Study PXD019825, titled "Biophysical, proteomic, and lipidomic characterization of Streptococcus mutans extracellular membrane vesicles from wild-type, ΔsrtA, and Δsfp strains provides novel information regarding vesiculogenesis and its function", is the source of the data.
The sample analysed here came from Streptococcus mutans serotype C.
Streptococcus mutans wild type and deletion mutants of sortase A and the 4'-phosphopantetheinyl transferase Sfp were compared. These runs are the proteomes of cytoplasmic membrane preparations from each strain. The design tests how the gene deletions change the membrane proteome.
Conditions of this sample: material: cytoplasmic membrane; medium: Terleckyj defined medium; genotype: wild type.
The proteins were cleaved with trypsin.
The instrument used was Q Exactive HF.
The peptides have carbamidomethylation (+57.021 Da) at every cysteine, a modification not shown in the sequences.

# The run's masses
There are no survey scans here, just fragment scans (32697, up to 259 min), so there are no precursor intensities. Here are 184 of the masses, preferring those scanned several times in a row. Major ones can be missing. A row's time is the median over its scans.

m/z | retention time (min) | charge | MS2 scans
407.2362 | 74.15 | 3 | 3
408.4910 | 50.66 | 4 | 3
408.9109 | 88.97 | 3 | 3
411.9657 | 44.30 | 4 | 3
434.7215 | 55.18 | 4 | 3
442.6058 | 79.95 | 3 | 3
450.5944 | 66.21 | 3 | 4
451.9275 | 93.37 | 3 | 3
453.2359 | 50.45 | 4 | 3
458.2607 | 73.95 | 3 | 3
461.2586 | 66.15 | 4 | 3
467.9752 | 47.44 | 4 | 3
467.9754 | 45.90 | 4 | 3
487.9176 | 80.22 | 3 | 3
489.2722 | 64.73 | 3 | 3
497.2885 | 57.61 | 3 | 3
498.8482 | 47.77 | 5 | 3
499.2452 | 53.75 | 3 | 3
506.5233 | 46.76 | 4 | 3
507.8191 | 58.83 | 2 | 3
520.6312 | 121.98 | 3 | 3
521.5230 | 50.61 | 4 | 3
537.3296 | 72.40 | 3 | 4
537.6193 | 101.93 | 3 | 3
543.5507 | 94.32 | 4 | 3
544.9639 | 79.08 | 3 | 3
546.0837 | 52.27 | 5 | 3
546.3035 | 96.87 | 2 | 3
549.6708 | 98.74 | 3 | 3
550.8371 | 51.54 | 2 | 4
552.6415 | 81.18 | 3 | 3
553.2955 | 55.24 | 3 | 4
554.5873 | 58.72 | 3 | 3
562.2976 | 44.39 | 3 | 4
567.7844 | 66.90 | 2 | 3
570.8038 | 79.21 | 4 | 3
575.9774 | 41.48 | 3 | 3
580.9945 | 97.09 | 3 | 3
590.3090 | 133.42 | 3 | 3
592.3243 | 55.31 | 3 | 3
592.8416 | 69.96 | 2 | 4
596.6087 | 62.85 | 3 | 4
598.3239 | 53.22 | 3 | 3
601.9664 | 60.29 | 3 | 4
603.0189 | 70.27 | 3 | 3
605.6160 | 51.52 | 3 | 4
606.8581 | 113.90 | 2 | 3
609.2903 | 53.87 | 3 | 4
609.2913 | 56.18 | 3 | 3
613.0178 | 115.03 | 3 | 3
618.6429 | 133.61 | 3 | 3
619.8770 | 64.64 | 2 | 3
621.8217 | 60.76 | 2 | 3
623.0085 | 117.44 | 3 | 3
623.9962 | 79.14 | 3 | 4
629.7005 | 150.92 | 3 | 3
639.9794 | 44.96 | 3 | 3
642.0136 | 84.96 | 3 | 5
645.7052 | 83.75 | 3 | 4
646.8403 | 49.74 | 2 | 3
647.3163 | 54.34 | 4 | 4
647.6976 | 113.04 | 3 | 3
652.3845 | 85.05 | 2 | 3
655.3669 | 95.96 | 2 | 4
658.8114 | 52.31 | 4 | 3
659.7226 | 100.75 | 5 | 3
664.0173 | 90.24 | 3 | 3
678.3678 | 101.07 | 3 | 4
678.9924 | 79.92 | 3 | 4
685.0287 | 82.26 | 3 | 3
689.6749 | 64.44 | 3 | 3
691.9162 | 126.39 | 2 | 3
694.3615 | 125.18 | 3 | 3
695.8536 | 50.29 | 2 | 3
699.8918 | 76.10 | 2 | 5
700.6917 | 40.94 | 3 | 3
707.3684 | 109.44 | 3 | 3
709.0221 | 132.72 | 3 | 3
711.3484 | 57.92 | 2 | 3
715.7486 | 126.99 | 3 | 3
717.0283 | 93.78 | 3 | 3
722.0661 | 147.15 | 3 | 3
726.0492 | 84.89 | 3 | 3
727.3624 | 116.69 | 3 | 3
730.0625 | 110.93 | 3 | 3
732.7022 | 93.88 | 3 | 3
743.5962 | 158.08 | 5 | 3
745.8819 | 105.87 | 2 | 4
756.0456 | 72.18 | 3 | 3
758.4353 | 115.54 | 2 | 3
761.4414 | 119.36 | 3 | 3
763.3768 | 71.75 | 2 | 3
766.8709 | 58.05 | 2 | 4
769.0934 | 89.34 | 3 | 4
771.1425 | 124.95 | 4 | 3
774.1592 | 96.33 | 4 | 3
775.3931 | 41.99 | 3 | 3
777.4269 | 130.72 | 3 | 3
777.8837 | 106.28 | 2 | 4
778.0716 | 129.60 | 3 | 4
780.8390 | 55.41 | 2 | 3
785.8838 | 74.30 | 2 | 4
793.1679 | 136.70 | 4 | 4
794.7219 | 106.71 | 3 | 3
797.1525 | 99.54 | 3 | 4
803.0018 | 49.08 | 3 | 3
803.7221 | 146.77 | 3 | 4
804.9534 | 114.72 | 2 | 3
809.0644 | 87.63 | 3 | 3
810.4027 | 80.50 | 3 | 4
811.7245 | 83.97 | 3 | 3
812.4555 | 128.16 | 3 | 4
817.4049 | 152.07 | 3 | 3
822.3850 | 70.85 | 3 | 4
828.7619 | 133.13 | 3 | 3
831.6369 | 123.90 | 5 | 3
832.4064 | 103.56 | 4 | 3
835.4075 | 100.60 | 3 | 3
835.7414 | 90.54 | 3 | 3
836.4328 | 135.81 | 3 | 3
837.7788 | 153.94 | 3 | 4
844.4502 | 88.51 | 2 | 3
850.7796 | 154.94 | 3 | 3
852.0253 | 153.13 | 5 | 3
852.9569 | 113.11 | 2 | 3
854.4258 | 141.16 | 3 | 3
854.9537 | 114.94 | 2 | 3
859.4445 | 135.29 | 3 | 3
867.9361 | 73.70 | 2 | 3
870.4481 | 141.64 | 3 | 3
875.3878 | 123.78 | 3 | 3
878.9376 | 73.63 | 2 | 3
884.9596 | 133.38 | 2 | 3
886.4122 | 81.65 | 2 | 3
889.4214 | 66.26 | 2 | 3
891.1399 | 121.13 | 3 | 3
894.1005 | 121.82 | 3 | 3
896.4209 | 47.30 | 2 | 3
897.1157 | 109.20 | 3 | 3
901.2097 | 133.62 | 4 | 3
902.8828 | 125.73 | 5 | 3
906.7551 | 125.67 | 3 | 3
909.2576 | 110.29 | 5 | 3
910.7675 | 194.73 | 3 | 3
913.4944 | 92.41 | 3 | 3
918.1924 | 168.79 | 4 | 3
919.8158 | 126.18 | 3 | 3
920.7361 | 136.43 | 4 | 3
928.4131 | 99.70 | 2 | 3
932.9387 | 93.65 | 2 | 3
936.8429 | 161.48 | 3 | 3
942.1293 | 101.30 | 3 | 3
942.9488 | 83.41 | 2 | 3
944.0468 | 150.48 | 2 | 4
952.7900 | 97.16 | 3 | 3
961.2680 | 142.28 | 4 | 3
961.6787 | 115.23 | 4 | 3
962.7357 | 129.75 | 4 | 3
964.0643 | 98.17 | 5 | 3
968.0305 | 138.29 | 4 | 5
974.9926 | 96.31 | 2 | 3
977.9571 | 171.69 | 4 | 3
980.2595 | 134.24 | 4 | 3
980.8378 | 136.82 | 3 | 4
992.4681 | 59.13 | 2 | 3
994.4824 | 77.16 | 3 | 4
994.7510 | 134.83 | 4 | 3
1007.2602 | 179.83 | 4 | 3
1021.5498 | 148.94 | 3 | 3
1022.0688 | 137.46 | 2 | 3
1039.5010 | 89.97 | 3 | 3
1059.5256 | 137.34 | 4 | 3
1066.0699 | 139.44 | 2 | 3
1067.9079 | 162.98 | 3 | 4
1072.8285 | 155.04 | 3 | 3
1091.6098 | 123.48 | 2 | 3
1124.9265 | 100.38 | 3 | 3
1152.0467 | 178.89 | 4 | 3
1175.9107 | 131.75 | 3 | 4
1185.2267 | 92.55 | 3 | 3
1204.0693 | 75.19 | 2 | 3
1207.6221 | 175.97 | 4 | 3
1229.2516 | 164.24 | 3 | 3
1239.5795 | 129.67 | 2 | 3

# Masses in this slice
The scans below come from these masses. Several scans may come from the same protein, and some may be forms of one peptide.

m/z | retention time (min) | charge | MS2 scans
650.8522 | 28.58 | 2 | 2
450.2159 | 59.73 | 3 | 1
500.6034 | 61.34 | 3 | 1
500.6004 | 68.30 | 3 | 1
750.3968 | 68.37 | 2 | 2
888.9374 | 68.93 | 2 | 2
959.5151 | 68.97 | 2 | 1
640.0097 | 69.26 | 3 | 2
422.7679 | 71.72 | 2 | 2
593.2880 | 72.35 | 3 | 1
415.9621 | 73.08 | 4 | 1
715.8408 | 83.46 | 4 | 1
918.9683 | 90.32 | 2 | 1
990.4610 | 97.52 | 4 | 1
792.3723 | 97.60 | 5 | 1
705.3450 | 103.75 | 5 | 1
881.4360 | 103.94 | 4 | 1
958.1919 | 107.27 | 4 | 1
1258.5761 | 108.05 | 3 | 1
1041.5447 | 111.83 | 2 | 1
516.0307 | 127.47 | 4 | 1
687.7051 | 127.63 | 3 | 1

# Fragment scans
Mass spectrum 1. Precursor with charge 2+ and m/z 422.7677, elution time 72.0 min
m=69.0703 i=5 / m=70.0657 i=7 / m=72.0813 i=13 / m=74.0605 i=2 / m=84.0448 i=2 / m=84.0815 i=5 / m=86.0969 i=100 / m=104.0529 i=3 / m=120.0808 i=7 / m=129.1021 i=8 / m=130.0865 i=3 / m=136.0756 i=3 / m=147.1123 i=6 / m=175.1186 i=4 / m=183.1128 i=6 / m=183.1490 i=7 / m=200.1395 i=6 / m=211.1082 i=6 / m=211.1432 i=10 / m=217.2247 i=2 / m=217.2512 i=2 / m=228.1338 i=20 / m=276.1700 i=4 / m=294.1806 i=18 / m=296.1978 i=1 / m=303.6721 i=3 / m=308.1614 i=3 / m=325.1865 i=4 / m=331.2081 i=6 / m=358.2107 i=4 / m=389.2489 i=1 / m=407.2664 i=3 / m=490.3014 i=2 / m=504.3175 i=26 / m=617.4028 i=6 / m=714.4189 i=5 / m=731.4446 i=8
Best match: INLPIFK (confidence 0.99)
From: Sortase A (A0A0F7J4L2)
Marked peaks:
147.1123,y1
294.1806,y2
407.2664,y3
504.3175,y4
617.4028,y5
731.4446,y6
228.1338,b2
129.1021,y1-H2O
130.0865,y1-NH3
276.1700,y2-H2O
714.4189,y6-NH3
211.1082,b2-NH3
200.1395,a2
183.1490,internal LP-CO
211.1432,internal LP
325.1865,internal NLP
358.2107,internal PIF
70.0657,immonium P
84.0815,immonium K-NH3
86.0969,immonium L/I
120.0808,immonium F

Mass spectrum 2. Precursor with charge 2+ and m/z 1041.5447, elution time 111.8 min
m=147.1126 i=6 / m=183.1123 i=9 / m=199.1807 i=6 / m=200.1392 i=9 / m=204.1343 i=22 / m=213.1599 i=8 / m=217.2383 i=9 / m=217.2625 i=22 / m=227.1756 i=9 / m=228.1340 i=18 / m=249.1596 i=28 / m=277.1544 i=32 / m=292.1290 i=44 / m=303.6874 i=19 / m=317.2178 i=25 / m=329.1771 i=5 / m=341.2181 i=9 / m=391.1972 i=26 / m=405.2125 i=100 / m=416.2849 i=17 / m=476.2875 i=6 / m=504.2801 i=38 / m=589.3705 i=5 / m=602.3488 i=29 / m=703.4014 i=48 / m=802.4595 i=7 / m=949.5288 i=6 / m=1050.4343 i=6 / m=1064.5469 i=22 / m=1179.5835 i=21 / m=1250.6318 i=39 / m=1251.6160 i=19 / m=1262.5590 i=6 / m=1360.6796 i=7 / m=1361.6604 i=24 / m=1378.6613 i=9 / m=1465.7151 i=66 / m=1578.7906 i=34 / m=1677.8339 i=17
Best match: none found

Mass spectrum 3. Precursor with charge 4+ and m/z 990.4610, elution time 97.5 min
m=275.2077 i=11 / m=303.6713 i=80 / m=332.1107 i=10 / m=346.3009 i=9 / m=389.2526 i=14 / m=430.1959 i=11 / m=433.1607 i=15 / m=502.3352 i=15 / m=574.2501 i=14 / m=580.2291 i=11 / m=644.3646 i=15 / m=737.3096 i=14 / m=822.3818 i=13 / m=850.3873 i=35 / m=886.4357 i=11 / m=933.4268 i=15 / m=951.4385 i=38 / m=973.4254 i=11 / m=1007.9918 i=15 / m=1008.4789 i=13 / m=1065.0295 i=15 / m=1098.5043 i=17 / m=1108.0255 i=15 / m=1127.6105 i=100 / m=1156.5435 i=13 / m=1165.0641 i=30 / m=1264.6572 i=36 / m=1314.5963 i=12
Best match: GKSEGDYITFTDTDVNSLDEIDMFHPTYTYINKK at M+1 (confidence 0.70); GKSEGDYITFTDTDVN[+0.9840]SLDEIDMFHPTYTYINKK (confidence 0.20)
From: Nicotinate phosphoribosyltransferase (IGS65_005590, A0AAX1K0Z5)
Marked peaks under the best match:
275.2077,y2
389.2526,y3
502.3352,y4
1127.6105,y9
1264.6572,y10
1007.9918,y16^2
1108.0255,y18^2
1165.0641,y19^2
574.2501,b6
737.3096,b7
850.3873,b8
951.4385,b9
1098.5043,b10
1314.5963,b12
1156.5435,y19-NH3^2
933.4268,b9-H2O
332.1107,internal DTD
430.1959,internal TDVN

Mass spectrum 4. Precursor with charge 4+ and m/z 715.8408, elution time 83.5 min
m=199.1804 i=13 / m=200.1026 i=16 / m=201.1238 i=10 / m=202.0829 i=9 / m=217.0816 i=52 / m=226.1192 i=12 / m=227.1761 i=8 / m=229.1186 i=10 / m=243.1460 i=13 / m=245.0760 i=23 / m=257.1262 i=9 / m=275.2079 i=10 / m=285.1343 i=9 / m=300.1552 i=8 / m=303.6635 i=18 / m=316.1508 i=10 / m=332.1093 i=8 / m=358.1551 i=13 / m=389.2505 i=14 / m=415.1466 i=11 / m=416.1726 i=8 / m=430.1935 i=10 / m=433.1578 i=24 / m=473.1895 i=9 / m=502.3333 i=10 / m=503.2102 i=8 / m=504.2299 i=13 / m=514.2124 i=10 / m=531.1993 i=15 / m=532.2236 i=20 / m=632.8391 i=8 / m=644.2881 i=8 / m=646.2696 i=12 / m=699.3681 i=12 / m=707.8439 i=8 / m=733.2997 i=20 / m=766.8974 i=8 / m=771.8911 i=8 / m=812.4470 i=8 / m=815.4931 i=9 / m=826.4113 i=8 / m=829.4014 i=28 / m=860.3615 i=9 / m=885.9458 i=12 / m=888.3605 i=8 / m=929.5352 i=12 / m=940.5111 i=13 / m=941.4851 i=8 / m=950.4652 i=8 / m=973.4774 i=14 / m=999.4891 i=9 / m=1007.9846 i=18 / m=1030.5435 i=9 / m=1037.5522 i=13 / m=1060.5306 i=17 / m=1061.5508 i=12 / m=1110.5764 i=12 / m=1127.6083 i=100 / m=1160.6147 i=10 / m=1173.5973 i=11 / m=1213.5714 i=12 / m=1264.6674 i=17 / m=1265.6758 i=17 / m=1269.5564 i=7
Best match: TDTDVNSLDEIDMFHPTYTYINKK (confidence 0.99)
From: Nicotinate phosphoribosyltransferase (IGS65_005590, A0AAX1K0Z5)
Marked peaks:
275.2079,y2
389.2505,y3
502.3333,y4
1030.5435,y8
1127.6083,y9
1264.6674,y10
632.8391,y10^2
771.8911,y12^2
829.4014,y13^2
885.9458,y14^2
950.4652,y15^2
1007.9846,y16^2
217.0816,b2
433.1578,b4
532.2236,b5
646.2696,b6
733.2997,b7
1110.5764,y9-NH3
415.1466,b4-H2O
514.2124,b5-H2O
504.2299,a5
201.1238,internal SL
202.0829,internal NS
229.1186,internal LD
243.1460,internal NK
245.0760,internal DE
285.1343,internal FH
316.1508,internal TDV
332.1093,internal DTD
416.1726,internal MFH
430.1935,internal TDVN
473.1895,internal DEID
531.1993,internal DMFH
1265.6758,y10 13C

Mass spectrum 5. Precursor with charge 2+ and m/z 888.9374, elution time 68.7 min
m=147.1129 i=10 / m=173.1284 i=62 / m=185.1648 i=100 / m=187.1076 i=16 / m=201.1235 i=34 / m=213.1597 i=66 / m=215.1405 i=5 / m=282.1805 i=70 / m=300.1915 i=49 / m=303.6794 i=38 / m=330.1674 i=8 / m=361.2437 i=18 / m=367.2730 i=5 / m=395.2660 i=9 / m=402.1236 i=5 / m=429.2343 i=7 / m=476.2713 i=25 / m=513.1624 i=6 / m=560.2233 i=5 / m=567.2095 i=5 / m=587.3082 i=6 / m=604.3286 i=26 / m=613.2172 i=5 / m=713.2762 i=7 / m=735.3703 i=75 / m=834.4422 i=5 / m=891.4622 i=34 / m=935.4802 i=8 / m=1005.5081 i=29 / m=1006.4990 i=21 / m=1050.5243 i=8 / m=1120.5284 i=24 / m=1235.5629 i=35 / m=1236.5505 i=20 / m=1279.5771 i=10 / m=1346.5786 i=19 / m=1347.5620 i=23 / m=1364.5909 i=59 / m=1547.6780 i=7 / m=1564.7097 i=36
Best match: IVSIEDDNGVMQDTIK (confidence 0.99)
From: Nicotinate phosphoribosyltransferase (IGS65_005590, A0AAX1K0Z5)
Marked peaks:
147.1129,y1
361.2437,y3
476.2713,y4
604.3286,y5
735.3703,y6
834.4422,y7
891.4622,y8
1005.5081,y9
1120.5284,y10
1235.5629,y11
1364.5909,y12
1564.7097,y14
213.1597,b2
300.1915,b3
587.3082,y5-NH3
1346.5786,y12-H2O
1347.5620,y12-NH3
1547.6780,y14-NH3
282.1805,b3-H2O
395.2660,b4-H2O
185.1648,a2
173.1284,internal SI-CO
187.1076,internal VS
201.1235,internal SI
215.1405,internal TI
330.1674,internal SIE
402.1236,internal DDNG
429.2343,internal VSIE

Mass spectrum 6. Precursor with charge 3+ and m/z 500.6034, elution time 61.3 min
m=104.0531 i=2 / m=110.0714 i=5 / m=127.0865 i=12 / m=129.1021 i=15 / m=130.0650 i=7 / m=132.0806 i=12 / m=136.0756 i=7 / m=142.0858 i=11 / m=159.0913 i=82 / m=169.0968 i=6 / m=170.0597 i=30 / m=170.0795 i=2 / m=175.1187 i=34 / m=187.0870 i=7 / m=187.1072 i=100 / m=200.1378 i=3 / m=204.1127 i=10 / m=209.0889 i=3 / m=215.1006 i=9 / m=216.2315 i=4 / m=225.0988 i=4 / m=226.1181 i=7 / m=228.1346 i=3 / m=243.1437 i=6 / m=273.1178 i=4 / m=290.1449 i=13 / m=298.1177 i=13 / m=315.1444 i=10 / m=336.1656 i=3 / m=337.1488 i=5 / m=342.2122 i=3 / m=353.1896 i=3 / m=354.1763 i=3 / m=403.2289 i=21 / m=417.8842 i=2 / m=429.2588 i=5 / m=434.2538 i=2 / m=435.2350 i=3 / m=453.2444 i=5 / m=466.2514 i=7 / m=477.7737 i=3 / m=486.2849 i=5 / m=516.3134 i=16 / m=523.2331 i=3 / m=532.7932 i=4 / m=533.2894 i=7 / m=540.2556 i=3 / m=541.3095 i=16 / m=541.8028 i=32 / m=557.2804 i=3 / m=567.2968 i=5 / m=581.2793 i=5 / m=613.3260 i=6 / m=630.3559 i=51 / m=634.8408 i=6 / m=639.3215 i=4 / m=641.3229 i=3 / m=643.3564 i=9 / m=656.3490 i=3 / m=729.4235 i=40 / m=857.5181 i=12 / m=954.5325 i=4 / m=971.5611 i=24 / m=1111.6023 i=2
Best match: NVWQNKVDLIDR (confidence 0.90)
From: Nicotinate phosphoribosyltransferase (IGS65_005590, A0AAX1K0Z5)
Marked peaks:
175.1187,y1
290.1449,y2
403.2289,y3
516.3134,y4
435.2350,b7^2
273.1178,y2-NH3
613.3260,y5-H2O
954.5325,y8-H2O
477.7737,y8-H2O^2
541.8028,y9-H2O^2
634.8408,y10-H2O^2
342.2122,internal NKV
557.2804,internal WQNK
159.0913,immonium W

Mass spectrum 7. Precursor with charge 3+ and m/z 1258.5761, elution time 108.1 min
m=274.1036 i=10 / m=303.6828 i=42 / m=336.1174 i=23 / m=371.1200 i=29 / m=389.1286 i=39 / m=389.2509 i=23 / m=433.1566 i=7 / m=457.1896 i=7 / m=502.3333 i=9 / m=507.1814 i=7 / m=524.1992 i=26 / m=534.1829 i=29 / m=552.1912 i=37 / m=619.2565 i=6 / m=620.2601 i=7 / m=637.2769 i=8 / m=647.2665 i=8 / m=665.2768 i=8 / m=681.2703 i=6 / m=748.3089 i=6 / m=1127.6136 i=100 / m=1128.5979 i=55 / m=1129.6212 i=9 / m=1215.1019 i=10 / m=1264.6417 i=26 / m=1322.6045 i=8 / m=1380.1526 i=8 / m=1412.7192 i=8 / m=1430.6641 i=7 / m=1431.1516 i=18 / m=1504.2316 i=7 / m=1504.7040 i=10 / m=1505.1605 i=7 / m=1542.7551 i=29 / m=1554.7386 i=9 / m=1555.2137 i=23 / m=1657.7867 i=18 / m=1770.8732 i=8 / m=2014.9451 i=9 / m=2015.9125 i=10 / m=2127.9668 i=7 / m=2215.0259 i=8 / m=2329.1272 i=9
Against scan 4, this peptide measures about 913.37 Da heavier. The peaks in common include scan 4's y3, y4 and y9.
Best match: SEGDYITFTDTDVN[+0.9840]SLDEIDMFHPTYTYINKK (confidence 0.75); SEGDYITFTDTDVNSLDEIDMFHPTYTYINKK at M+1 (confidence 0.15)
From: Nicotinate phosphoribosyltransferase (IGS65_005590, A0AAX1K0Z5)
Marked peaks under the best match:
389.2509,y3
502.3333,y4
1127.6136,y9
1542.7551,y12
1657.7867,y13
1770.8732,y14
2014.9451,y16
1215.1019,y20^2
1431.1516,y24^2
1504.7040,y25^2
1555.2137,y26^2
274.1036,b3
389.1286,b4
552.1912,b5
665.2768,b6
371.1200,b4-H2O
534.1829,b5-H2O
647.2665,b6-H2O
748.3089,b7-H2O
524.1992,a5
637.2769,a6
336.1174,internal GDY
433.1566,internal TDTD

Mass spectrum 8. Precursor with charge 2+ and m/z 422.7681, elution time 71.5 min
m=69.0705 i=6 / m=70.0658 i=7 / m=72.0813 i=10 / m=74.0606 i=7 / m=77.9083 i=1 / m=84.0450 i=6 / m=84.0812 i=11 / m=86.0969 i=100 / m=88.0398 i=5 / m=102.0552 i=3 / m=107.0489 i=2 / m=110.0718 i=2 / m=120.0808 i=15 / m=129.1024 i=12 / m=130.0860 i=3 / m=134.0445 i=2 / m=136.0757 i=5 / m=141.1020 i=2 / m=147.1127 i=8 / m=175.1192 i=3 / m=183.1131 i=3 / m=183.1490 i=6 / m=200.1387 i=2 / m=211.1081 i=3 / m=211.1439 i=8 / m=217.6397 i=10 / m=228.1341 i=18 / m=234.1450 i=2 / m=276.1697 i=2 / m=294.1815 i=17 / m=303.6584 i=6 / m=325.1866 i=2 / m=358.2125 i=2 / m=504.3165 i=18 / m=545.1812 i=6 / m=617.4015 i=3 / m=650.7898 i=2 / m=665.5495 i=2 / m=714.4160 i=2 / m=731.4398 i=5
Same precursor as scan 1. The peaks in common include that scan's b2, y1, y2, y4, y5 and y6.
Best match: INLPIFK (confidence 0.99)
From: Sortase A (A0A0F7J4L2)
Marked peaks:
147.1127,y1
294.1815,y2
504.3165,y4
617.4015,y5
731.4398,y6
228.1341,b2
129.1024,y1-H2O
130.0860,y1-NH3
276.1697,y2-H2O
714.4160,y6-NH3
211.1081,b2-NH3
200.1387,a2
183.1490,internal LP-CO
211.1439,internal LP
325.1866,internal NLP
358.2125,internal PIF
70.0658,immonium P
84.0812,immonium K-NH3
86.0969,immonium L/I
120.0808,immonium F

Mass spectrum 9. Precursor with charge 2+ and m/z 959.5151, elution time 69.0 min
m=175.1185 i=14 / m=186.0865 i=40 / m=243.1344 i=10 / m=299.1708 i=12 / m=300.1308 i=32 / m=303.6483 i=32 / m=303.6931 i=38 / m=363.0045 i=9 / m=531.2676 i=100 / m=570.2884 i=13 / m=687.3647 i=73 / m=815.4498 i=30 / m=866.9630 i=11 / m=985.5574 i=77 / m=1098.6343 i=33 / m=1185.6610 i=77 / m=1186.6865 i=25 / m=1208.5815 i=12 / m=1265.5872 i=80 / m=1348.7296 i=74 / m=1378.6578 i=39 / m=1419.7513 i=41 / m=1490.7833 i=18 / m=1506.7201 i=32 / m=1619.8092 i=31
Best match: GQLEAAYSLGIKPVNAMR (confidence 0.99)
From: Amino acid ABC transporter permease (IGS65_005120, A0AAX1K187)
Marked peaks:
175.1185,y1
687.3647,y6
815.4498,y7
985.5574,y9
1098.6343,y10
1185.6610,y11
1348.7296,y12
1419.7513,y13
1490.7833,y14
866.9630,y16^2
186.0865,b2
299.1708,b3
570.2884,b6
243.1344,internal LE
Likely interfering peptide: GNQIQIGGNETYIPVCR [z=2] - b3 300.1308, y4 531.2676, y11 1265.5872, y13 1506.7201, y14 1619.8092

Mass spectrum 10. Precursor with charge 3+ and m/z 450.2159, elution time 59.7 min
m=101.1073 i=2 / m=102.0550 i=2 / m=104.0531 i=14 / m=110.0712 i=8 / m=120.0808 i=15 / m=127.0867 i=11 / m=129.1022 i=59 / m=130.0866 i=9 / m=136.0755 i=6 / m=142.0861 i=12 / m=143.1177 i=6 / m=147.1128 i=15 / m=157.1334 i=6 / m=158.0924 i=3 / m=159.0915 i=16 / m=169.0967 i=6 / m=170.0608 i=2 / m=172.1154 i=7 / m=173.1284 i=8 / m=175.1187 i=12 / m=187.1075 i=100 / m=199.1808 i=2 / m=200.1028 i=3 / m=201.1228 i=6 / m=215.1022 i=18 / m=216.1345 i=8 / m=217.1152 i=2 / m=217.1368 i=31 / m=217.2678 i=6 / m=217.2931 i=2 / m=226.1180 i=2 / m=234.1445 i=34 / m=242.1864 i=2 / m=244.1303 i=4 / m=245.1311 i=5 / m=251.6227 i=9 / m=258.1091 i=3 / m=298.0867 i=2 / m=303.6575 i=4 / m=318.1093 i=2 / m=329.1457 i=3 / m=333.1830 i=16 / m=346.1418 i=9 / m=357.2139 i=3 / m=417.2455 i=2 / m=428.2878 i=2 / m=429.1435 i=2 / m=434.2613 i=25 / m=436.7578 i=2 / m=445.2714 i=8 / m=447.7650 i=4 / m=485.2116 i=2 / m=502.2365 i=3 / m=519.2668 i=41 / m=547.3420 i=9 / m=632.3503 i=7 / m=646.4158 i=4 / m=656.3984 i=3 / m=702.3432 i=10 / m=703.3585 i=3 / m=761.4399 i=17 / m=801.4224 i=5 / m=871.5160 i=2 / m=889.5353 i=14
Best match: AQEMDAAIWGTR (confidence 0.99)
From: Nicotinate phosphoribosyltransferase (IGS65_005590, A0AAX1K0Z5)
Marked peaks:
175.1187,y1
519.2668,y4
632.3503,y5
200.1028,b2
329.1457,b3
158.0924,y1-NH3
502.2365,y4-NH3
251.6227,y4-NH3^2
102.0550,immonium E
104.0531,immonium M
159.0915,immonium W
Likely interfering peptide: DVMIKDVITVSK [z=3] - y1 147.1128, b2 215.1022, y2 234.1445, b3 346.1418, y4 434.2613, y5 547.3420, y6 646.4158, b6 702.3432, y7 761.4399, y8 889.5353

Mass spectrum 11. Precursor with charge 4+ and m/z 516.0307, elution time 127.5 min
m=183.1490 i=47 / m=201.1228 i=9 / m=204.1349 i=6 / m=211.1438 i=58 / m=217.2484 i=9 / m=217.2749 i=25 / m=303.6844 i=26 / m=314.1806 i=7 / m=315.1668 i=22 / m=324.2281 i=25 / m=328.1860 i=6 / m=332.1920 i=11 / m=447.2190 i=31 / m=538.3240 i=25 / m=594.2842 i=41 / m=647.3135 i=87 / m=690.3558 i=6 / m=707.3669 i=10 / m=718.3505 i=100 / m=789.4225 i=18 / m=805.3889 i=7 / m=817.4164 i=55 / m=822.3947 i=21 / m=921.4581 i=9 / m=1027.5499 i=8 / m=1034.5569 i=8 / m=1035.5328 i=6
Best match: VRD[+14.0157]FDAVPLLVDIFDQGK (confidence 0.35); VRDFD[+14.0157]AVPLLVDIFDQGK (confidence 0.35); VR[+14.0157]DFDAVPLLVDIFDQGK (confidence 0.15)
From: Nicotinate phosphoribosyltransferase (IGS65_005590, A0AAX1K0Z5)
Marked peaks under the best match:
204.1349,y2
332.1920,y3
447.2190,y4
594.2842,y5
707.3669,y6
822.3947,y7
921.4581,y8
1034.5569,y9
647.3135,b5
718.3505,b6
817.4164,b7
1027.5499,b9
314.1806,y3-H2O
315.1668,y3-NH3
690.3558,a6
789.4225,a7
183.1490,internal PL-CO
211.1438,internal PL
324.2281,internal PLL
328.1860,internal LVD
538.3240,internal PLLVD

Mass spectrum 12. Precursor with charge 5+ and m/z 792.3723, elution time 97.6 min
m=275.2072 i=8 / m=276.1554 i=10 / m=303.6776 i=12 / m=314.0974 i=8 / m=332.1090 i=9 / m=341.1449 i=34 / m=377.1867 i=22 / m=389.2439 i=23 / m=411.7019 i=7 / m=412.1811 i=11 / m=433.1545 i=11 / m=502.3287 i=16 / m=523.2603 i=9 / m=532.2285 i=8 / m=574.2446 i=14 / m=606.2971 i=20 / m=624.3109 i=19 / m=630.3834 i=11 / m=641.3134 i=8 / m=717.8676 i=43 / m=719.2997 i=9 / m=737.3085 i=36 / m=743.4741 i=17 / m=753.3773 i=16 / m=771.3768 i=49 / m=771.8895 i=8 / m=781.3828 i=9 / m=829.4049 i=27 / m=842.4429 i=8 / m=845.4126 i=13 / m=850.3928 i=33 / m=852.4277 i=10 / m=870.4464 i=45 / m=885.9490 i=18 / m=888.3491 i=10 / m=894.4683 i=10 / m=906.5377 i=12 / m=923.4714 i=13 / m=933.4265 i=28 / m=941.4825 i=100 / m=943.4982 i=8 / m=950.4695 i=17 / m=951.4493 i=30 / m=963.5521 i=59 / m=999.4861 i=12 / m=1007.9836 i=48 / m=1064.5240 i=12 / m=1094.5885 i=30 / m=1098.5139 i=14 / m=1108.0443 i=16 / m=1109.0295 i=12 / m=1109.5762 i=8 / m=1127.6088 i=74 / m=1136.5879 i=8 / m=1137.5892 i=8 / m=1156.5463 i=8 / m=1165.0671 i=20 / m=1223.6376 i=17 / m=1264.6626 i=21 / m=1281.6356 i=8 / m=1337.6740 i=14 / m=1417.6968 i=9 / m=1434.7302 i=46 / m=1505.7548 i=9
Relative to scan 4, the neutral mass is about 1097.49 Da heavier. Recurring here: scan 4's y4, y9, y10, y12^2, y13^2, y14^2, y15^2 and y16^2.
Best match: GKSEGDYITFTDTDVNSLDEIDMFHPTYTYINKK (confidence 0.99)
From: Nicotinate phosphoribosyltransferase (IGS65_005590, A0AAX1K0Z5)
Marked peaks:
275.2072,y2
389.2439,y3
502.3287,y4
1127.6088,y9
1264.6626,y10
771.8895,y12^2
829.4049,y13^2
885.9490,y14^2
950.4695,y15^2
1007.9836,y16^2
1064.5240,y17^2
1108.0443,y18^2
1165.0671,y19^2
574.2446,b6
737.3085,b7
850.3928,b8
951.4493,b9
1098.5139,b10
1156.5463,y19-NH3^2
719.2997,b7-H2O
933.4265,b9-H2O
314.0974,internal DTD-H2O
332.1090,internal DTD
433.1545,internal TDTD
Likely interfering peptide: HGQSITFVAPNEMGYLQIIEK [z=3] - y2 276.1554, b5 523.2603, b6 624.3109, y5 630.3834, b7 771.3768, b8 870.4464, b9 941.4825, y8 963.5521, y9 1094.5885, y10 1223.6376, y11 1337.6740, y12 1434.7302

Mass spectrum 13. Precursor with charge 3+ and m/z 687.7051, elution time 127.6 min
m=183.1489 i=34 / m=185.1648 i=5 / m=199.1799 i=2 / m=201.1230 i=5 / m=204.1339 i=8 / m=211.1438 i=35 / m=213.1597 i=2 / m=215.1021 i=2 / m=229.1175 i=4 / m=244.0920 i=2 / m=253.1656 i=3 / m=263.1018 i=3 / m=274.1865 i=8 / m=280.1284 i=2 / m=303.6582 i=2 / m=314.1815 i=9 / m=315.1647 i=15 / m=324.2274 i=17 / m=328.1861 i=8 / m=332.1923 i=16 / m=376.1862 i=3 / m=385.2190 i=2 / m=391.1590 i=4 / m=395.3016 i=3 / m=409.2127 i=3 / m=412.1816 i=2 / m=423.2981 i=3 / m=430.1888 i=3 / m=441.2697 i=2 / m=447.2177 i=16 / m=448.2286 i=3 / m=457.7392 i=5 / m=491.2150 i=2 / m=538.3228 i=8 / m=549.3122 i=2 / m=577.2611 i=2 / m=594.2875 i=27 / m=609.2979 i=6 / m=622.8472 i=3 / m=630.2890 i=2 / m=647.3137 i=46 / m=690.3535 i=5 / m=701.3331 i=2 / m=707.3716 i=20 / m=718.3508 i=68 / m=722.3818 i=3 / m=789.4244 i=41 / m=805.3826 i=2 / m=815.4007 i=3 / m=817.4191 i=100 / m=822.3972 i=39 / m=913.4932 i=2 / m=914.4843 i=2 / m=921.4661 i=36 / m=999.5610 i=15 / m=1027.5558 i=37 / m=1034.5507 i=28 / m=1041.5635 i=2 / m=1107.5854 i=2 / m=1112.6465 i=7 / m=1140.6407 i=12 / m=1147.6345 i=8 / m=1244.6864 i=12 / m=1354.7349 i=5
Best match: VR[+14.0157]DFDAVPLLVDIFDQGK (confidence 0.60); VRD[+14.0157]FDAVPLLVDIFDQGK (confidence 0.25)
From: Nicotinate phosphoribosyltransferase (IGS65_005590, A0AAX1K0Z5)
Marked peaks under the best match:
204.1339,y2
332.1923,y3
447.2177,y4
594.2875,y5
707.3716,y6
822.3972,y7
921.4661,y8
1034.5507,y9
1147.6345,y10
1244.6864,y11
622.8472,y11^2
385.2190,b3
647.3137,b5
718.3508,b6
817.4191,b7
409.2127,b7^2
457.7392,b8^2
1027.5558,b9
1140.6407,b10
1354.7349,b12
314.1815,y3-H2O
315.1647,y3-NH3
430.1888,y4-NH3
577.2611,y5-NH3
253.1656,b2-NH3
630.2890,b5-NH3
690.3535,a6
789.4244,a7
999.5610,a9
1112.6465,a10
183.1489,internal PL-CO
185.1648,internal LV-CO
201.1230,internal DI-CO
211.1438,internal PL
213.1597,internal LV
215.1021,internal VD
229.1175,internal DI
244.0920,internal DQ
263.1018,internal DF
324.2274,internal PLL
328.1861,internal LVD
376.1862,internal DIF
391.1590,internal FDQ
423.2981,internal VPLL
441.2697,internal LLVD
491.2150,internal DIFD
538.3228,internal PLLVD

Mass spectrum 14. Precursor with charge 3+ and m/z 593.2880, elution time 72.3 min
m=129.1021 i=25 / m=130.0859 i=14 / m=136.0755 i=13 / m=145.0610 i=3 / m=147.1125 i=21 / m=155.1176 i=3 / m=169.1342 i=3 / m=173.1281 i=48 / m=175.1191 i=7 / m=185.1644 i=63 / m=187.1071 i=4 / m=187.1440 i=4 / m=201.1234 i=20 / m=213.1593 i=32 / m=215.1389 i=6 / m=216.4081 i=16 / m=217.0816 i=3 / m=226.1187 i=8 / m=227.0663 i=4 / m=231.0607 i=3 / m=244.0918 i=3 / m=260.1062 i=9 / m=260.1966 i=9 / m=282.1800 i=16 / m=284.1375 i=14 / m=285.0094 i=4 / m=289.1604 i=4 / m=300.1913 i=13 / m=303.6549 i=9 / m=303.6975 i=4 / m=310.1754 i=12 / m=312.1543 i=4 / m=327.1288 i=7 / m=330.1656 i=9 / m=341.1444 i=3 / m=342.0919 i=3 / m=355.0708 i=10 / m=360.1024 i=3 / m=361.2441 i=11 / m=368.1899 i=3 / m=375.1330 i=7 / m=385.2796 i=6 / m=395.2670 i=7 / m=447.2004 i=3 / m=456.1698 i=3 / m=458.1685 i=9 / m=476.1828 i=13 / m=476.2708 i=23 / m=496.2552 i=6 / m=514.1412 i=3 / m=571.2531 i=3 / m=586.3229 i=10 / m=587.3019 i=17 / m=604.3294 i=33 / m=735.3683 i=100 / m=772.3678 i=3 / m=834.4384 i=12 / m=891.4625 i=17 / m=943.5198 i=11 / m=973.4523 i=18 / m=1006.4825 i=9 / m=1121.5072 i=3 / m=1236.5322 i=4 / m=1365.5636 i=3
Against scan 5, this peptide measures about 0.98 Da heavier. Recurring here: scan 5's b3, y1, y3, y4, y5, y6, y7 and y8. Shifted by that mass: scan 5's y9 to 1006.4825, y10 to 1121.5072, y11 to 1236.5322.
Best match: IVSIEDDN[+0.9840]GVMQDTIK (confidence 0.99)
From: Nicotinate phosphoribosyltransferase (IGS65_005590, A0AAX1K0Z5)
Marked peaks:
147.1125,y1
260.1966,y2
361.2441,y3
476.2708,y4
604.3294,y5
735.3683,y6
368.1899,y6^2
834.4384,y7
891.4625,y8
1006.4825,y9
1121.5072,y10
1236.5322,y11
213.1593,b2
300.1913,b3
772.3678,b7
129.1021,y1-H2O
130.0859,y1-NH3
586.3229,y5-H2O
587.3019,y5-NH3
282.1800,b3-H2O
395.2670,b4-H2O
185.1644,a2
173.1281,internal SI-CO
187.1071,internal VS
187.1440,internal TI-CO
201.1234,internal SI
215.1389,internal TI
217.0816,internal DT
231.0607,internal DD
244.0918,internal QD
260.1062,internal MQ
312.1543,internal SIE-H2O
330.1656,internal SIE
342.0919,internal EDD-H2O
360.1024,internal EDD
375.1330,internal MQD
476.1828,internal MQDT

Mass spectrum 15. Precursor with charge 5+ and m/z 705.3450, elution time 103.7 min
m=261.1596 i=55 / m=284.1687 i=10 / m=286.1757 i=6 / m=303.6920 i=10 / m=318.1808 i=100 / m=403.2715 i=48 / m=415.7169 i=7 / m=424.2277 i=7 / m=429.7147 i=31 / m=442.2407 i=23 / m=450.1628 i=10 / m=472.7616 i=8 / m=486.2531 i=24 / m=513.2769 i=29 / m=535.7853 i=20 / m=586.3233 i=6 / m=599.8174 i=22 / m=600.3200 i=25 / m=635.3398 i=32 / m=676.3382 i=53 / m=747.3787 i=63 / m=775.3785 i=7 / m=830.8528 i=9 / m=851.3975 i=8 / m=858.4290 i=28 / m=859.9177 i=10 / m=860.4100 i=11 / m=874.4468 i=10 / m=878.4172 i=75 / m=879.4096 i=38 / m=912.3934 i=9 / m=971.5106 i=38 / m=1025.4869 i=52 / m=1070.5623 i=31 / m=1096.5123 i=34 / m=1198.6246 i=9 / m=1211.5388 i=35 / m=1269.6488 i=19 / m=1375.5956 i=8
Best match: LFGIPVSGTHAHALVQAYGNDYDAFMAYAGTHK (confidence 0.90)
From: Nicotinate phosphoribosyltransferase (IGS65_005590, A0AAX1K0Z5)
Marked peaks:
284.1687,y2
442.2407,y4
513.2769,y5
676.3382,y6
747.3787,y7
878.4172,y8
1025.4869,y9
1096.5123,y10
1211.5388,y11
830.8528,y15^2
912.3934,y16^2
261.1596,b2
318.1808,b3
424.2277,y4-H2O
860.4100,y8-H2O
600.3200,b12-H2O^2
450.1628,internal YGND

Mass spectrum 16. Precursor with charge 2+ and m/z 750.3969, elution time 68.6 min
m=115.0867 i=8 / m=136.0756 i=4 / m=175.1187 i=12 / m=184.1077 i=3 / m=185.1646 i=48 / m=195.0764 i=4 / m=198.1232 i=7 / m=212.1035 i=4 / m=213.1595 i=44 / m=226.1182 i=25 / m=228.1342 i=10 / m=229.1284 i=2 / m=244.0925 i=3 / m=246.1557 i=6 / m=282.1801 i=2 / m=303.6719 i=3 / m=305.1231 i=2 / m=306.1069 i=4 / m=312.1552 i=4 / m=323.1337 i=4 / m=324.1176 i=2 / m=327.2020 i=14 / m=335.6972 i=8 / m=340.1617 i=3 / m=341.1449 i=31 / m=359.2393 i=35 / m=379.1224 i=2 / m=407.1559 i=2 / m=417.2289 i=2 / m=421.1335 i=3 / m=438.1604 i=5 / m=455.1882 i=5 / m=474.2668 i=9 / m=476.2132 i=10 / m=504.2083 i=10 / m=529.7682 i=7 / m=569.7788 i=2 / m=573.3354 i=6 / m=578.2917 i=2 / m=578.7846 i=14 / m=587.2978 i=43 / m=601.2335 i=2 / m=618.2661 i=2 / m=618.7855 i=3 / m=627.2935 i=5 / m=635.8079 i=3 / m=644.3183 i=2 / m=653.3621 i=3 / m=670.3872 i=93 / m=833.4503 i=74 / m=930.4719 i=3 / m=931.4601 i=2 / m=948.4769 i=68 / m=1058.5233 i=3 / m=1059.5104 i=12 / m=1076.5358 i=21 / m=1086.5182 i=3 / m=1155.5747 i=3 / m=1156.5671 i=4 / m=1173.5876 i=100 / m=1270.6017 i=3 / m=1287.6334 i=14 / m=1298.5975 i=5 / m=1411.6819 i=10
Best match: VLNPQDYPVDLAR (confidence 0.99)
From: Nicotinate phosphoribosyltransferase (IGS65_005590, A0AAX1K0Z5)
Marked peaks:
175.1187,y1
246.1557,y2
359.2393,y3
474.2668,y4
573.3354,y5
670.3872,y6
335.6972,y6^2
833.4503,y7
417.2289,y7^2
948.4769,y8
1076.5358,y9
1173.5876,y10
587.2978,y10^2
1287.6334,y11
644.3183,y11^2
213.1595,b2
327.2020,b3
229.1284,y2-NH3
653.3621,y6-NH3
930.4719,y8-H2O
1058.5233,y9-H2O
1059.5104,y9-NH3
529.7682,y9-H2O^2
1155.5747,y10-H2O
1156.5671,y10-NH3
578.2917,y10-H2O^2
578.7846,y10-NH3^2
1270.6017,y11-NH3
635.8079,y11-NH3^2
185.1646,a2
184.1077,internal NP-CO
198.1232,internal PQ-CO
212.1035,internal NP
226.1182,internal PQ
228.1342,internal LN
244.0925,internal QD
312.1552,internal PVD
340.1617,internal NPQ
341.1449,internal PQD
407.1559,internal QDY
455.1882,internal NPQD
504.2083,internal PQDY
136.0756,immonium Y

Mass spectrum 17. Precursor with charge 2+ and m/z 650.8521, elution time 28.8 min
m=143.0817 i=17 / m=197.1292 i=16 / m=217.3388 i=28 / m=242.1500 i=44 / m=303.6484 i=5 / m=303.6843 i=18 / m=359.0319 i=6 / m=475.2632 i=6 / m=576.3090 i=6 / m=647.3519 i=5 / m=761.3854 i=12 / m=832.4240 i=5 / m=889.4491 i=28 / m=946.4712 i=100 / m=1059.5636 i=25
Best match: AAVIGGANATSNVR (confidence 0.99)
From: Nicotinate phosphoribosyltransferase (IGS65_005590, A0AAX1K0Z5)
Marked peaks:
475.2632,y4
576.3090,y5
647.3519,y6
761.3854,y7
832.4240,y8
889.4491,y9
946.4712,y10
1059.5636,y11
143.0817,b2
242.1500,b3

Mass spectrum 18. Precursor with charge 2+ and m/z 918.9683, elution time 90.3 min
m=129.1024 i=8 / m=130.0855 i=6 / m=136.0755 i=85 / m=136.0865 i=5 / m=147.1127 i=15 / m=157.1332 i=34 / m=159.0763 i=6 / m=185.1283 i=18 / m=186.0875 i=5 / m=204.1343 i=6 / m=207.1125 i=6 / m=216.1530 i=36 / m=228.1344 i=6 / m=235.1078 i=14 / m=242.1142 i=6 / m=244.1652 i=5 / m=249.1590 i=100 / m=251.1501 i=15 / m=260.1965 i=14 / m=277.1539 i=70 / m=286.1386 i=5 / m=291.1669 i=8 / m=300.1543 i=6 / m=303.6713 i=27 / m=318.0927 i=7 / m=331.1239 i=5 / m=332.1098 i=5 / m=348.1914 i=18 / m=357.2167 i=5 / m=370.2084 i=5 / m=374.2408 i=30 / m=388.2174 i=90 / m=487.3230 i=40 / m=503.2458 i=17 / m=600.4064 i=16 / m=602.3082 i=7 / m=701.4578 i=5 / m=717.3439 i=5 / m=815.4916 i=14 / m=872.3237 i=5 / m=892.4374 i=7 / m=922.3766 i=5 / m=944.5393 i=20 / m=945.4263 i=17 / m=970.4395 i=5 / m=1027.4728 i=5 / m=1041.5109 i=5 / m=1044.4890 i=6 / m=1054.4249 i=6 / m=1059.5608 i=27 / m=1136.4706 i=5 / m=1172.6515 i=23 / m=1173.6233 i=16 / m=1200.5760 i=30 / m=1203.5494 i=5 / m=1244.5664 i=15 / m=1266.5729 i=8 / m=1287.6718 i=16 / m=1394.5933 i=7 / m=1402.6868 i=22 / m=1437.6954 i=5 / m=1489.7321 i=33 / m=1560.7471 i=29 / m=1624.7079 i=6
Best match: IYASN[+0.9840]DLDENTILNLK (confidence 0.99)
From: Nicotinate phosphoribosyltransferase (IGS65_005590, A0AAX1K0Z5)
Marked peaks:
147.1127,y1
260.1965,y2
374.2408,y3
487.3230,y4
600.4064,y5
701.4578,y6
815.4916,y7
944.5393,y8
1059.5608,y9
1172.6515,y10
1287.6718,y11
1402.6868,y12
1489.7321,y13
277.1539,b2
348.1914,b3
1136.4706,b10
129.1024,y1-H2O
130.0855,y1-NH3
357.2167,y3-NH3
249.1590,a2
159.0763,internal AS
207.1125,internal YA-CO
228.1344,internal LN
235.1078,internal YA
318.0927,internal SN[+0.9840]D
136.0755,immonium Y

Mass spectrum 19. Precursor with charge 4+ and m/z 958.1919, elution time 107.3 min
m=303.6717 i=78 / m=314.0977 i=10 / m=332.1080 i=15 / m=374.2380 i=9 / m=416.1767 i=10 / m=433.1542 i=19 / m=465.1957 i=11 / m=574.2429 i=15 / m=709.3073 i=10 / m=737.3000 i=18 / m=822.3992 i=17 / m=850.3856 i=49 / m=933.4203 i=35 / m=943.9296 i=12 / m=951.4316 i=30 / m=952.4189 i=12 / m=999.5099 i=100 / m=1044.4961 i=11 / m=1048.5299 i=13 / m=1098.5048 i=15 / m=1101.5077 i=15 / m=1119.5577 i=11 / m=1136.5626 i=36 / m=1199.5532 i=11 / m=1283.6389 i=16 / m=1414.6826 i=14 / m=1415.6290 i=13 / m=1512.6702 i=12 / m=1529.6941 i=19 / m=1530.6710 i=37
Relative to scan 12, the neutral mass is about 128.09 Da lighter. The peaks in common include scan 12's b6, b7, b8, b9 and b10. Shifted by that mass, divided by the ion's charge: scan 12's y4 to 374.2380 (y3 here), y9 to 999.5099 (y8 here), y10 to 1136.5626 (y9 here), y16^2 to 943.9296 (y15^2 here).
Best match: GKSEGDYITFTDTDVNSLDEIDMFHPTYTYINK (confidence 0.90)
From: Nicotinate phosphoribosyltransferase (IGS65_005590, A0AAX1K0Z5)
Marked peaks:
374.2380,y3
999.5099,y8
1136.5626,y9
1283.6389,y10
1414.6826,y11
1529.6941,y12
943.9296,y15^2
574.2429,b6
737.3000,b7
850.3856,b8
951.4316,b9
1098.5048,b10
1199.5532,b11
1415.6290,b13
1530.6710,b14
1119.5577,y9-NH3
933.4203,b9-H2O
709.3073,a7
822.3992,a8
314.0977,internal DTD-H2O
332.1080,internal DTD
416.1767,internal DVNS
433.1542,internal TDTD
465.1957,internal TFTD

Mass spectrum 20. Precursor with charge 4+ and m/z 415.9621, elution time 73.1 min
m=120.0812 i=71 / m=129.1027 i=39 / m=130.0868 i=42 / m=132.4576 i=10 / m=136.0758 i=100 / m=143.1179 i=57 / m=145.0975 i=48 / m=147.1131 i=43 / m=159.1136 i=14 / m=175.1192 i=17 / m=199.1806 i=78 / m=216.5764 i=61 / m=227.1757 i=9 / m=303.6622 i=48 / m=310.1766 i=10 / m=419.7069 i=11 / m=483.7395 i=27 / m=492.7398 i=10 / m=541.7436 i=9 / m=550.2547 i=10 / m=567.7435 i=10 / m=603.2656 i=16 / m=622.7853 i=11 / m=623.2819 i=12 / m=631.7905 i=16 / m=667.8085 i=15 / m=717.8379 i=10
Best match: LITAYDQPALGAVYK, carrying a calcium ion in place of two protons (+37.947 Da) at an undetermined site (confidence 0.40)
From: Nicotinate phosphoribosyltransferase (IGS65_005590, A0AAX1K0Z5), if the peptide is right
Marked peaks:
147.1131,y1
310.1766,y2
550.2547,y10^2
631.7905,y11^2
717.8379,y13^2
227.1757,b2
129.1027,y1-H2O
130.0868,y1-NH3
541.7436,y10-NH3^2
622.7853,y11-H2O^2
623.2819,y11-NH3^2
199.1806,a2
136.0758,immonium Y

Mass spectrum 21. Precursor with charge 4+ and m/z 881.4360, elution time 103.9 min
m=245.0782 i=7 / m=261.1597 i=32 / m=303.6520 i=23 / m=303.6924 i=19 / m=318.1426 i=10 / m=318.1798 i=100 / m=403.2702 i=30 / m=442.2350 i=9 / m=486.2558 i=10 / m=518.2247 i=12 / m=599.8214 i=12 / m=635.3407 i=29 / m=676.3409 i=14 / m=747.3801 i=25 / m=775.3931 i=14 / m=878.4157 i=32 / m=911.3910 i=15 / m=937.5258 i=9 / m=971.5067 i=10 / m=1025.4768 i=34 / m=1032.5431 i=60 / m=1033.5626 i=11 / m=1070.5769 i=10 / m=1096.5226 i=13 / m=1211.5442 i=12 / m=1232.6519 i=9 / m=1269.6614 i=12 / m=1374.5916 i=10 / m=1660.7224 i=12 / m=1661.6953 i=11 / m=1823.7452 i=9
Same neutral mass as scan 15, at another charge and at about the same time. The peaks in common include that scan's b3, y4, y6, y7, y8, y9, y10 and y11.
Best match: LFGIPVSGTHAHALVQAYGNDYDAFMAYAGTHK (confidence 0.90)
From: Nicotinate phosphoribosyltransferase (IGS65_005590, A0AAX1K0Z5)
Marked peaks:
442.2350,y4
676.3409,y6
747.3801,y7
878.4157,y8
1025.4768,y9
1096.5226,y10
1211.5442,y11
1374.5916,y12
1660.7224,y15
1823.7452,y16
261.1597,b2
318.1798,b3

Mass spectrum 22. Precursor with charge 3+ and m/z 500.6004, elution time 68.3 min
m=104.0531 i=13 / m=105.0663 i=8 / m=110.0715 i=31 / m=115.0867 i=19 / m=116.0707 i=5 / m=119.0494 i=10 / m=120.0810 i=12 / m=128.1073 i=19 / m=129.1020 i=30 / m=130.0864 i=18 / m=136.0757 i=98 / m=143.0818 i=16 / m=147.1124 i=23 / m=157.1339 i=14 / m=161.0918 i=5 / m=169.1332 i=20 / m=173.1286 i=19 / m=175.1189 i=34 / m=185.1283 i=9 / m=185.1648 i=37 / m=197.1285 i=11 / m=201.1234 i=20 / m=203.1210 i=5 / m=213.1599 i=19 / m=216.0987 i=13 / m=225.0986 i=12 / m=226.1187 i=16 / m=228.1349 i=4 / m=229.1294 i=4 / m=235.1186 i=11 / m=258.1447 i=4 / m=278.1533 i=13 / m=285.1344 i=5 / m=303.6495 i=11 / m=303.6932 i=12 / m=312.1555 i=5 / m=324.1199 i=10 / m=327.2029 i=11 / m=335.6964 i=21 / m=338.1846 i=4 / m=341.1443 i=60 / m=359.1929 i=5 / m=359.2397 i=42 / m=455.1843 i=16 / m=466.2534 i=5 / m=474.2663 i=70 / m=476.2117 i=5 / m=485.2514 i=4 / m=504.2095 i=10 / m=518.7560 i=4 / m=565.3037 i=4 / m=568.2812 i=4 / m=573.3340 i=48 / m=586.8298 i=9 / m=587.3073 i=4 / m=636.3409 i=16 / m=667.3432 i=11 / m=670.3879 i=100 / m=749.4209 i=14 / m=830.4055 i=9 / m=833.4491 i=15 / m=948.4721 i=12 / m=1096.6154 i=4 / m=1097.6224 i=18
Same neutral mass as scan 16, in a different charge state and at about the same time. The peaks in common include that scan's y1, y3, y4, y5, y6, y6^2, y7 and y8.
Best match: VLNPQDYPVDLAR (confidence 0.99)
From: Nicotinate phosphoribosyltransferase (IGS65_005590, A0AAX1K0Z5)
Marked peaks:
175.1189,y1
359.2397,y3
474.2663,y4
573.3340,y5
670.3879,y6
335.6964,y6^2
833.4491,y7
948.4721,y8
213.1599,b2
327.2029,b3
667.3432,b6
830.4055,b7
229.1294,y2-NH3
185.1648,a2
157.1339,internal LA-CO
169.1332,internal PV-CO
185.1283,internal LA
197.1285,internal PV
226.1187,internal PQ
228.1349,internal LN
312.1555,internal PVD
341.1443,internal PQD
504.2095,internal PQDY
136.0757,immonium Y
Likely interfering peptide: VTSQISHFPHIIASSLMK [z=4] - y1 147.1124, b2 201.1234, y2 278.1533, y5 565.3037, y6 636.3409, y7 749.4209, y10 1096.6154

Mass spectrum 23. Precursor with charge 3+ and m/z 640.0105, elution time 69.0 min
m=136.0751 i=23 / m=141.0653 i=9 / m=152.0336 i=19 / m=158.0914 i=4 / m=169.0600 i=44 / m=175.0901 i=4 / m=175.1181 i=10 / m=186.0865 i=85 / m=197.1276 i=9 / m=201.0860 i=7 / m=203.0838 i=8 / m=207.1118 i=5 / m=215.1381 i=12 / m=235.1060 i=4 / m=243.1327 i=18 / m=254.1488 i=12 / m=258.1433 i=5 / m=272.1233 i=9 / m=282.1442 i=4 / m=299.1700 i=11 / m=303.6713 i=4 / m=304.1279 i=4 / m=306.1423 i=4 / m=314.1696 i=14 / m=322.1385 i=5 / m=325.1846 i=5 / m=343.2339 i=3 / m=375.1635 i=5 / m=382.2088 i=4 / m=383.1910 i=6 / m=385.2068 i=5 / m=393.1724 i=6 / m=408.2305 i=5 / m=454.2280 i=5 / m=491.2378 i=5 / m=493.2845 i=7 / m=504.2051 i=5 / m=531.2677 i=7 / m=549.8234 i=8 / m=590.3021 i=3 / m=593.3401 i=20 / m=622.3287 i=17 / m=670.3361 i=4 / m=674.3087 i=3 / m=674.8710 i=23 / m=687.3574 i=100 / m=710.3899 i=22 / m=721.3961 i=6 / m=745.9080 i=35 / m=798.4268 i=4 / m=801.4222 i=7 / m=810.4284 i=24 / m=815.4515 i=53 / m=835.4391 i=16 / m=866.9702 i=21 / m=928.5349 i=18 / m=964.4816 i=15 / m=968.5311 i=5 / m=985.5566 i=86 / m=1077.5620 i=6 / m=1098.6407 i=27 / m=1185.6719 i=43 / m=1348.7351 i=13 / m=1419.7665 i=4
The same neutral mass as scan 9, at another charge and at about the same time. Shared peaks include scan 9's y6, y7, y9, y10, y11, y12, y13 and y16^2.
Best match: GQLEAAYSLGIKPVNAMR (confidence 0.99)
From: Amino acid ABC transporter permease (IGS65_005120, A0AAX1K187)
Marked peaks:
175.1181,y1
491.2378,y4
590.3021,y5
687.3574,y6
815.4515,y7
408.2305,y7^2
928.5349,y8
985.5566,y9
493.2845,y9^2
1098.6407,y10
549.8234,y10^2
1185.6719,y11
593.3401,y11^2
1348.7351,y12
674.8710,y12^2
1419.7665,y13
710.3899,y13^2
745.9080,y14^2
810.4284,y15^2
866.9702,y16^2
186.0865,b2
299.1700,b3
670.3361,y6-NH3
798.4268,y7-NH3
968.5311,y9-NH3
801.4222,y15-H2O^2
169.0600,b2-NH3
282.1442,b3-NH3
158.0914,a2
175.0901,internal AM-CO
197.1276,internal PV
201.0860,internal EA
203.0838,internal AM
207.1118,internal AY-CO
215.1381,internal LE-CO
235.1060,internal AY
243.1327,internal LE
258.1433,internal SLG
272.1233,internal EAA
304.1279,internal AYS-H2O
306.1423,internal AAY
314.1696,internal LEA
322.1385,internal AYS
382.2088,internal PVNA
385.2068,internal LEAA
393.1724,internal AAYS
136.0751,immonium Y

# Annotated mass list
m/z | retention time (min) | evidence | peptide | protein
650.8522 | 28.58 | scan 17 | AAVIGGANATSNVR | Nicotinate phosphoribosyltransferase (A0AAX1K0Z5)
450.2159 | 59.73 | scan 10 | AQEMDAAIWGTR | Nicotinate phosphoribosyltransferase (A0AAX1K0Z5)
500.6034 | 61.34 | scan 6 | NVWQNKVDLIDR | Nicotinate phosphoribosyltransferase (A0AAX1K0Z5)
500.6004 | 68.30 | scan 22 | VLNPQDYPVDLAR | Nicotinate phosphoribosyltransferase (A0AAX1K0Z5)
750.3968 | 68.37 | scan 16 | VLNPQDYPVDLAR | Nicotinate phosphoribosyltransferase (A0AAX1K0Z5)
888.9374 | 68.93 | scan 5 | IVSIEDDNGVMQDTIK | Nicotinate phosphoribosyltransferase (A0AAX1K0Z5)
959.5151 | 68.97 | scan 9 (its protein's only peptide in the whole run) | GQLEAAYSLGIKPVNAMR | Amino acid ABC transporter permease (A0AAX1K187) (rests on one peptide)
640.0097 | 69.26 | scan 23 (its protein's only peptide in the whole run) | GQLEAAYSLGIKPVNAMR | Amino acid ABC transporter permease (A0AAX1K187) (rests on one peptide)
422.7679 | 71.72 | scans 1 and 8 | INLPIFK | Sortase A (A0A0F7J4L2)
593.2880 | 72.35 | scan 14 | IVSIEDDN[+0.9840]GVMQDTIK | Nicotinate phosphoribosyltransferase (A0AAX1K0Z5)
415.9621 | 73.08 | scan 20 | LITAYDQPALGAVYK with a calcium ion in place of two protons (+37.947 Da) (unlocalised) (only a guess) | Nicotinate phosphoribosyltransferase (A0AAX1K0Z5), if the peptide is right
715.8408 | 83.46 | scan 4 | TDTDVNSLDEIDMFHPTYTYINKK | Nicotinate phosphoribosyltransferase (A0AAX1K0Z5)
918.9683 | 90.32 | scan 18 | IYASN[+0.9840]DLDENTILNLK | Nicotinate phosphoribosyltransferase (A0AAX1K0Z5)
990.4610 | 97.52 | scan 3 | GKSEGDYITFTDTDVNSLDEIDMFHPTYTYINKK at M+1 (uncertain) | Nicotinate phosphoribosyltransferase (A0AAX1K0Z5)
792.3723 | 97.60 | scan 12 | GKSEGDYITFTDTDVNSLDEIDMFHPTYTYINKK | Nicotinate phosphoribosyltransferase (A0AAX1K0Z5)
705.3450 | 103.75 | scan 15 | LFGIPVSGTHAHALVQAYGNDYDAFMAYAGTHK | Nicotinate phosphoribosyltransferase (A0AAX1K0Z5)
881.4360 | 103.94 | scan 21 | LFGIPVSGTHAHALVQAYGNDYDAFMAYAGTHK | Nicotinate phosphoribosyltransferase (A0AAX1K0Z5)
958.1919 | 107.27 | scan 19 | GKSEGDYITFTDTDVNSLDEIDMFHPTYTYINK | Nicotinate phosphoribosyltransferase (A0AAX1K0Z5)
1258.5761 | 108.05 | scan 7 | SEGDYITFTDTDVN[+0.9840]SLDEIDMFHPTYTYINKK (uncertain) | Nicotinate phosphoribosyltransferase (A0AAX1K0Z5)
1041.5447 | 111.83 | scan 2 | no label | -
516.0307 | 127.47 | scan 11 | VRD[+14.0157]FDAVPLLVDIFDQGK (site uncertain) | Nicotinate phosphoribosyltransferase (A0AAX1K0Z5)
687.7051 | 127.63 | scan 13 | VR[+14.0157]DFDAVPLLVDIFDQGK (site uncertain) | Nicotinate phosphoribosyltransferase (A0AAX1K0Z5)

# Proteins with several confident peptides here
- Scans 3, 4, 5, 6, 7, 10, 11, 12, 13, 14, 15, 16, 17, 18, 19, 21 and 22: 12 peptides of Nicotinate phosphoribosyltransferase (IGS65_005590, A0AAX1K0Z5). These scans cover residues 161-186, 190-222, 285-300, 330-345, 370-421 and 450-474 of its 486 residues. Scan 20 may belong here too.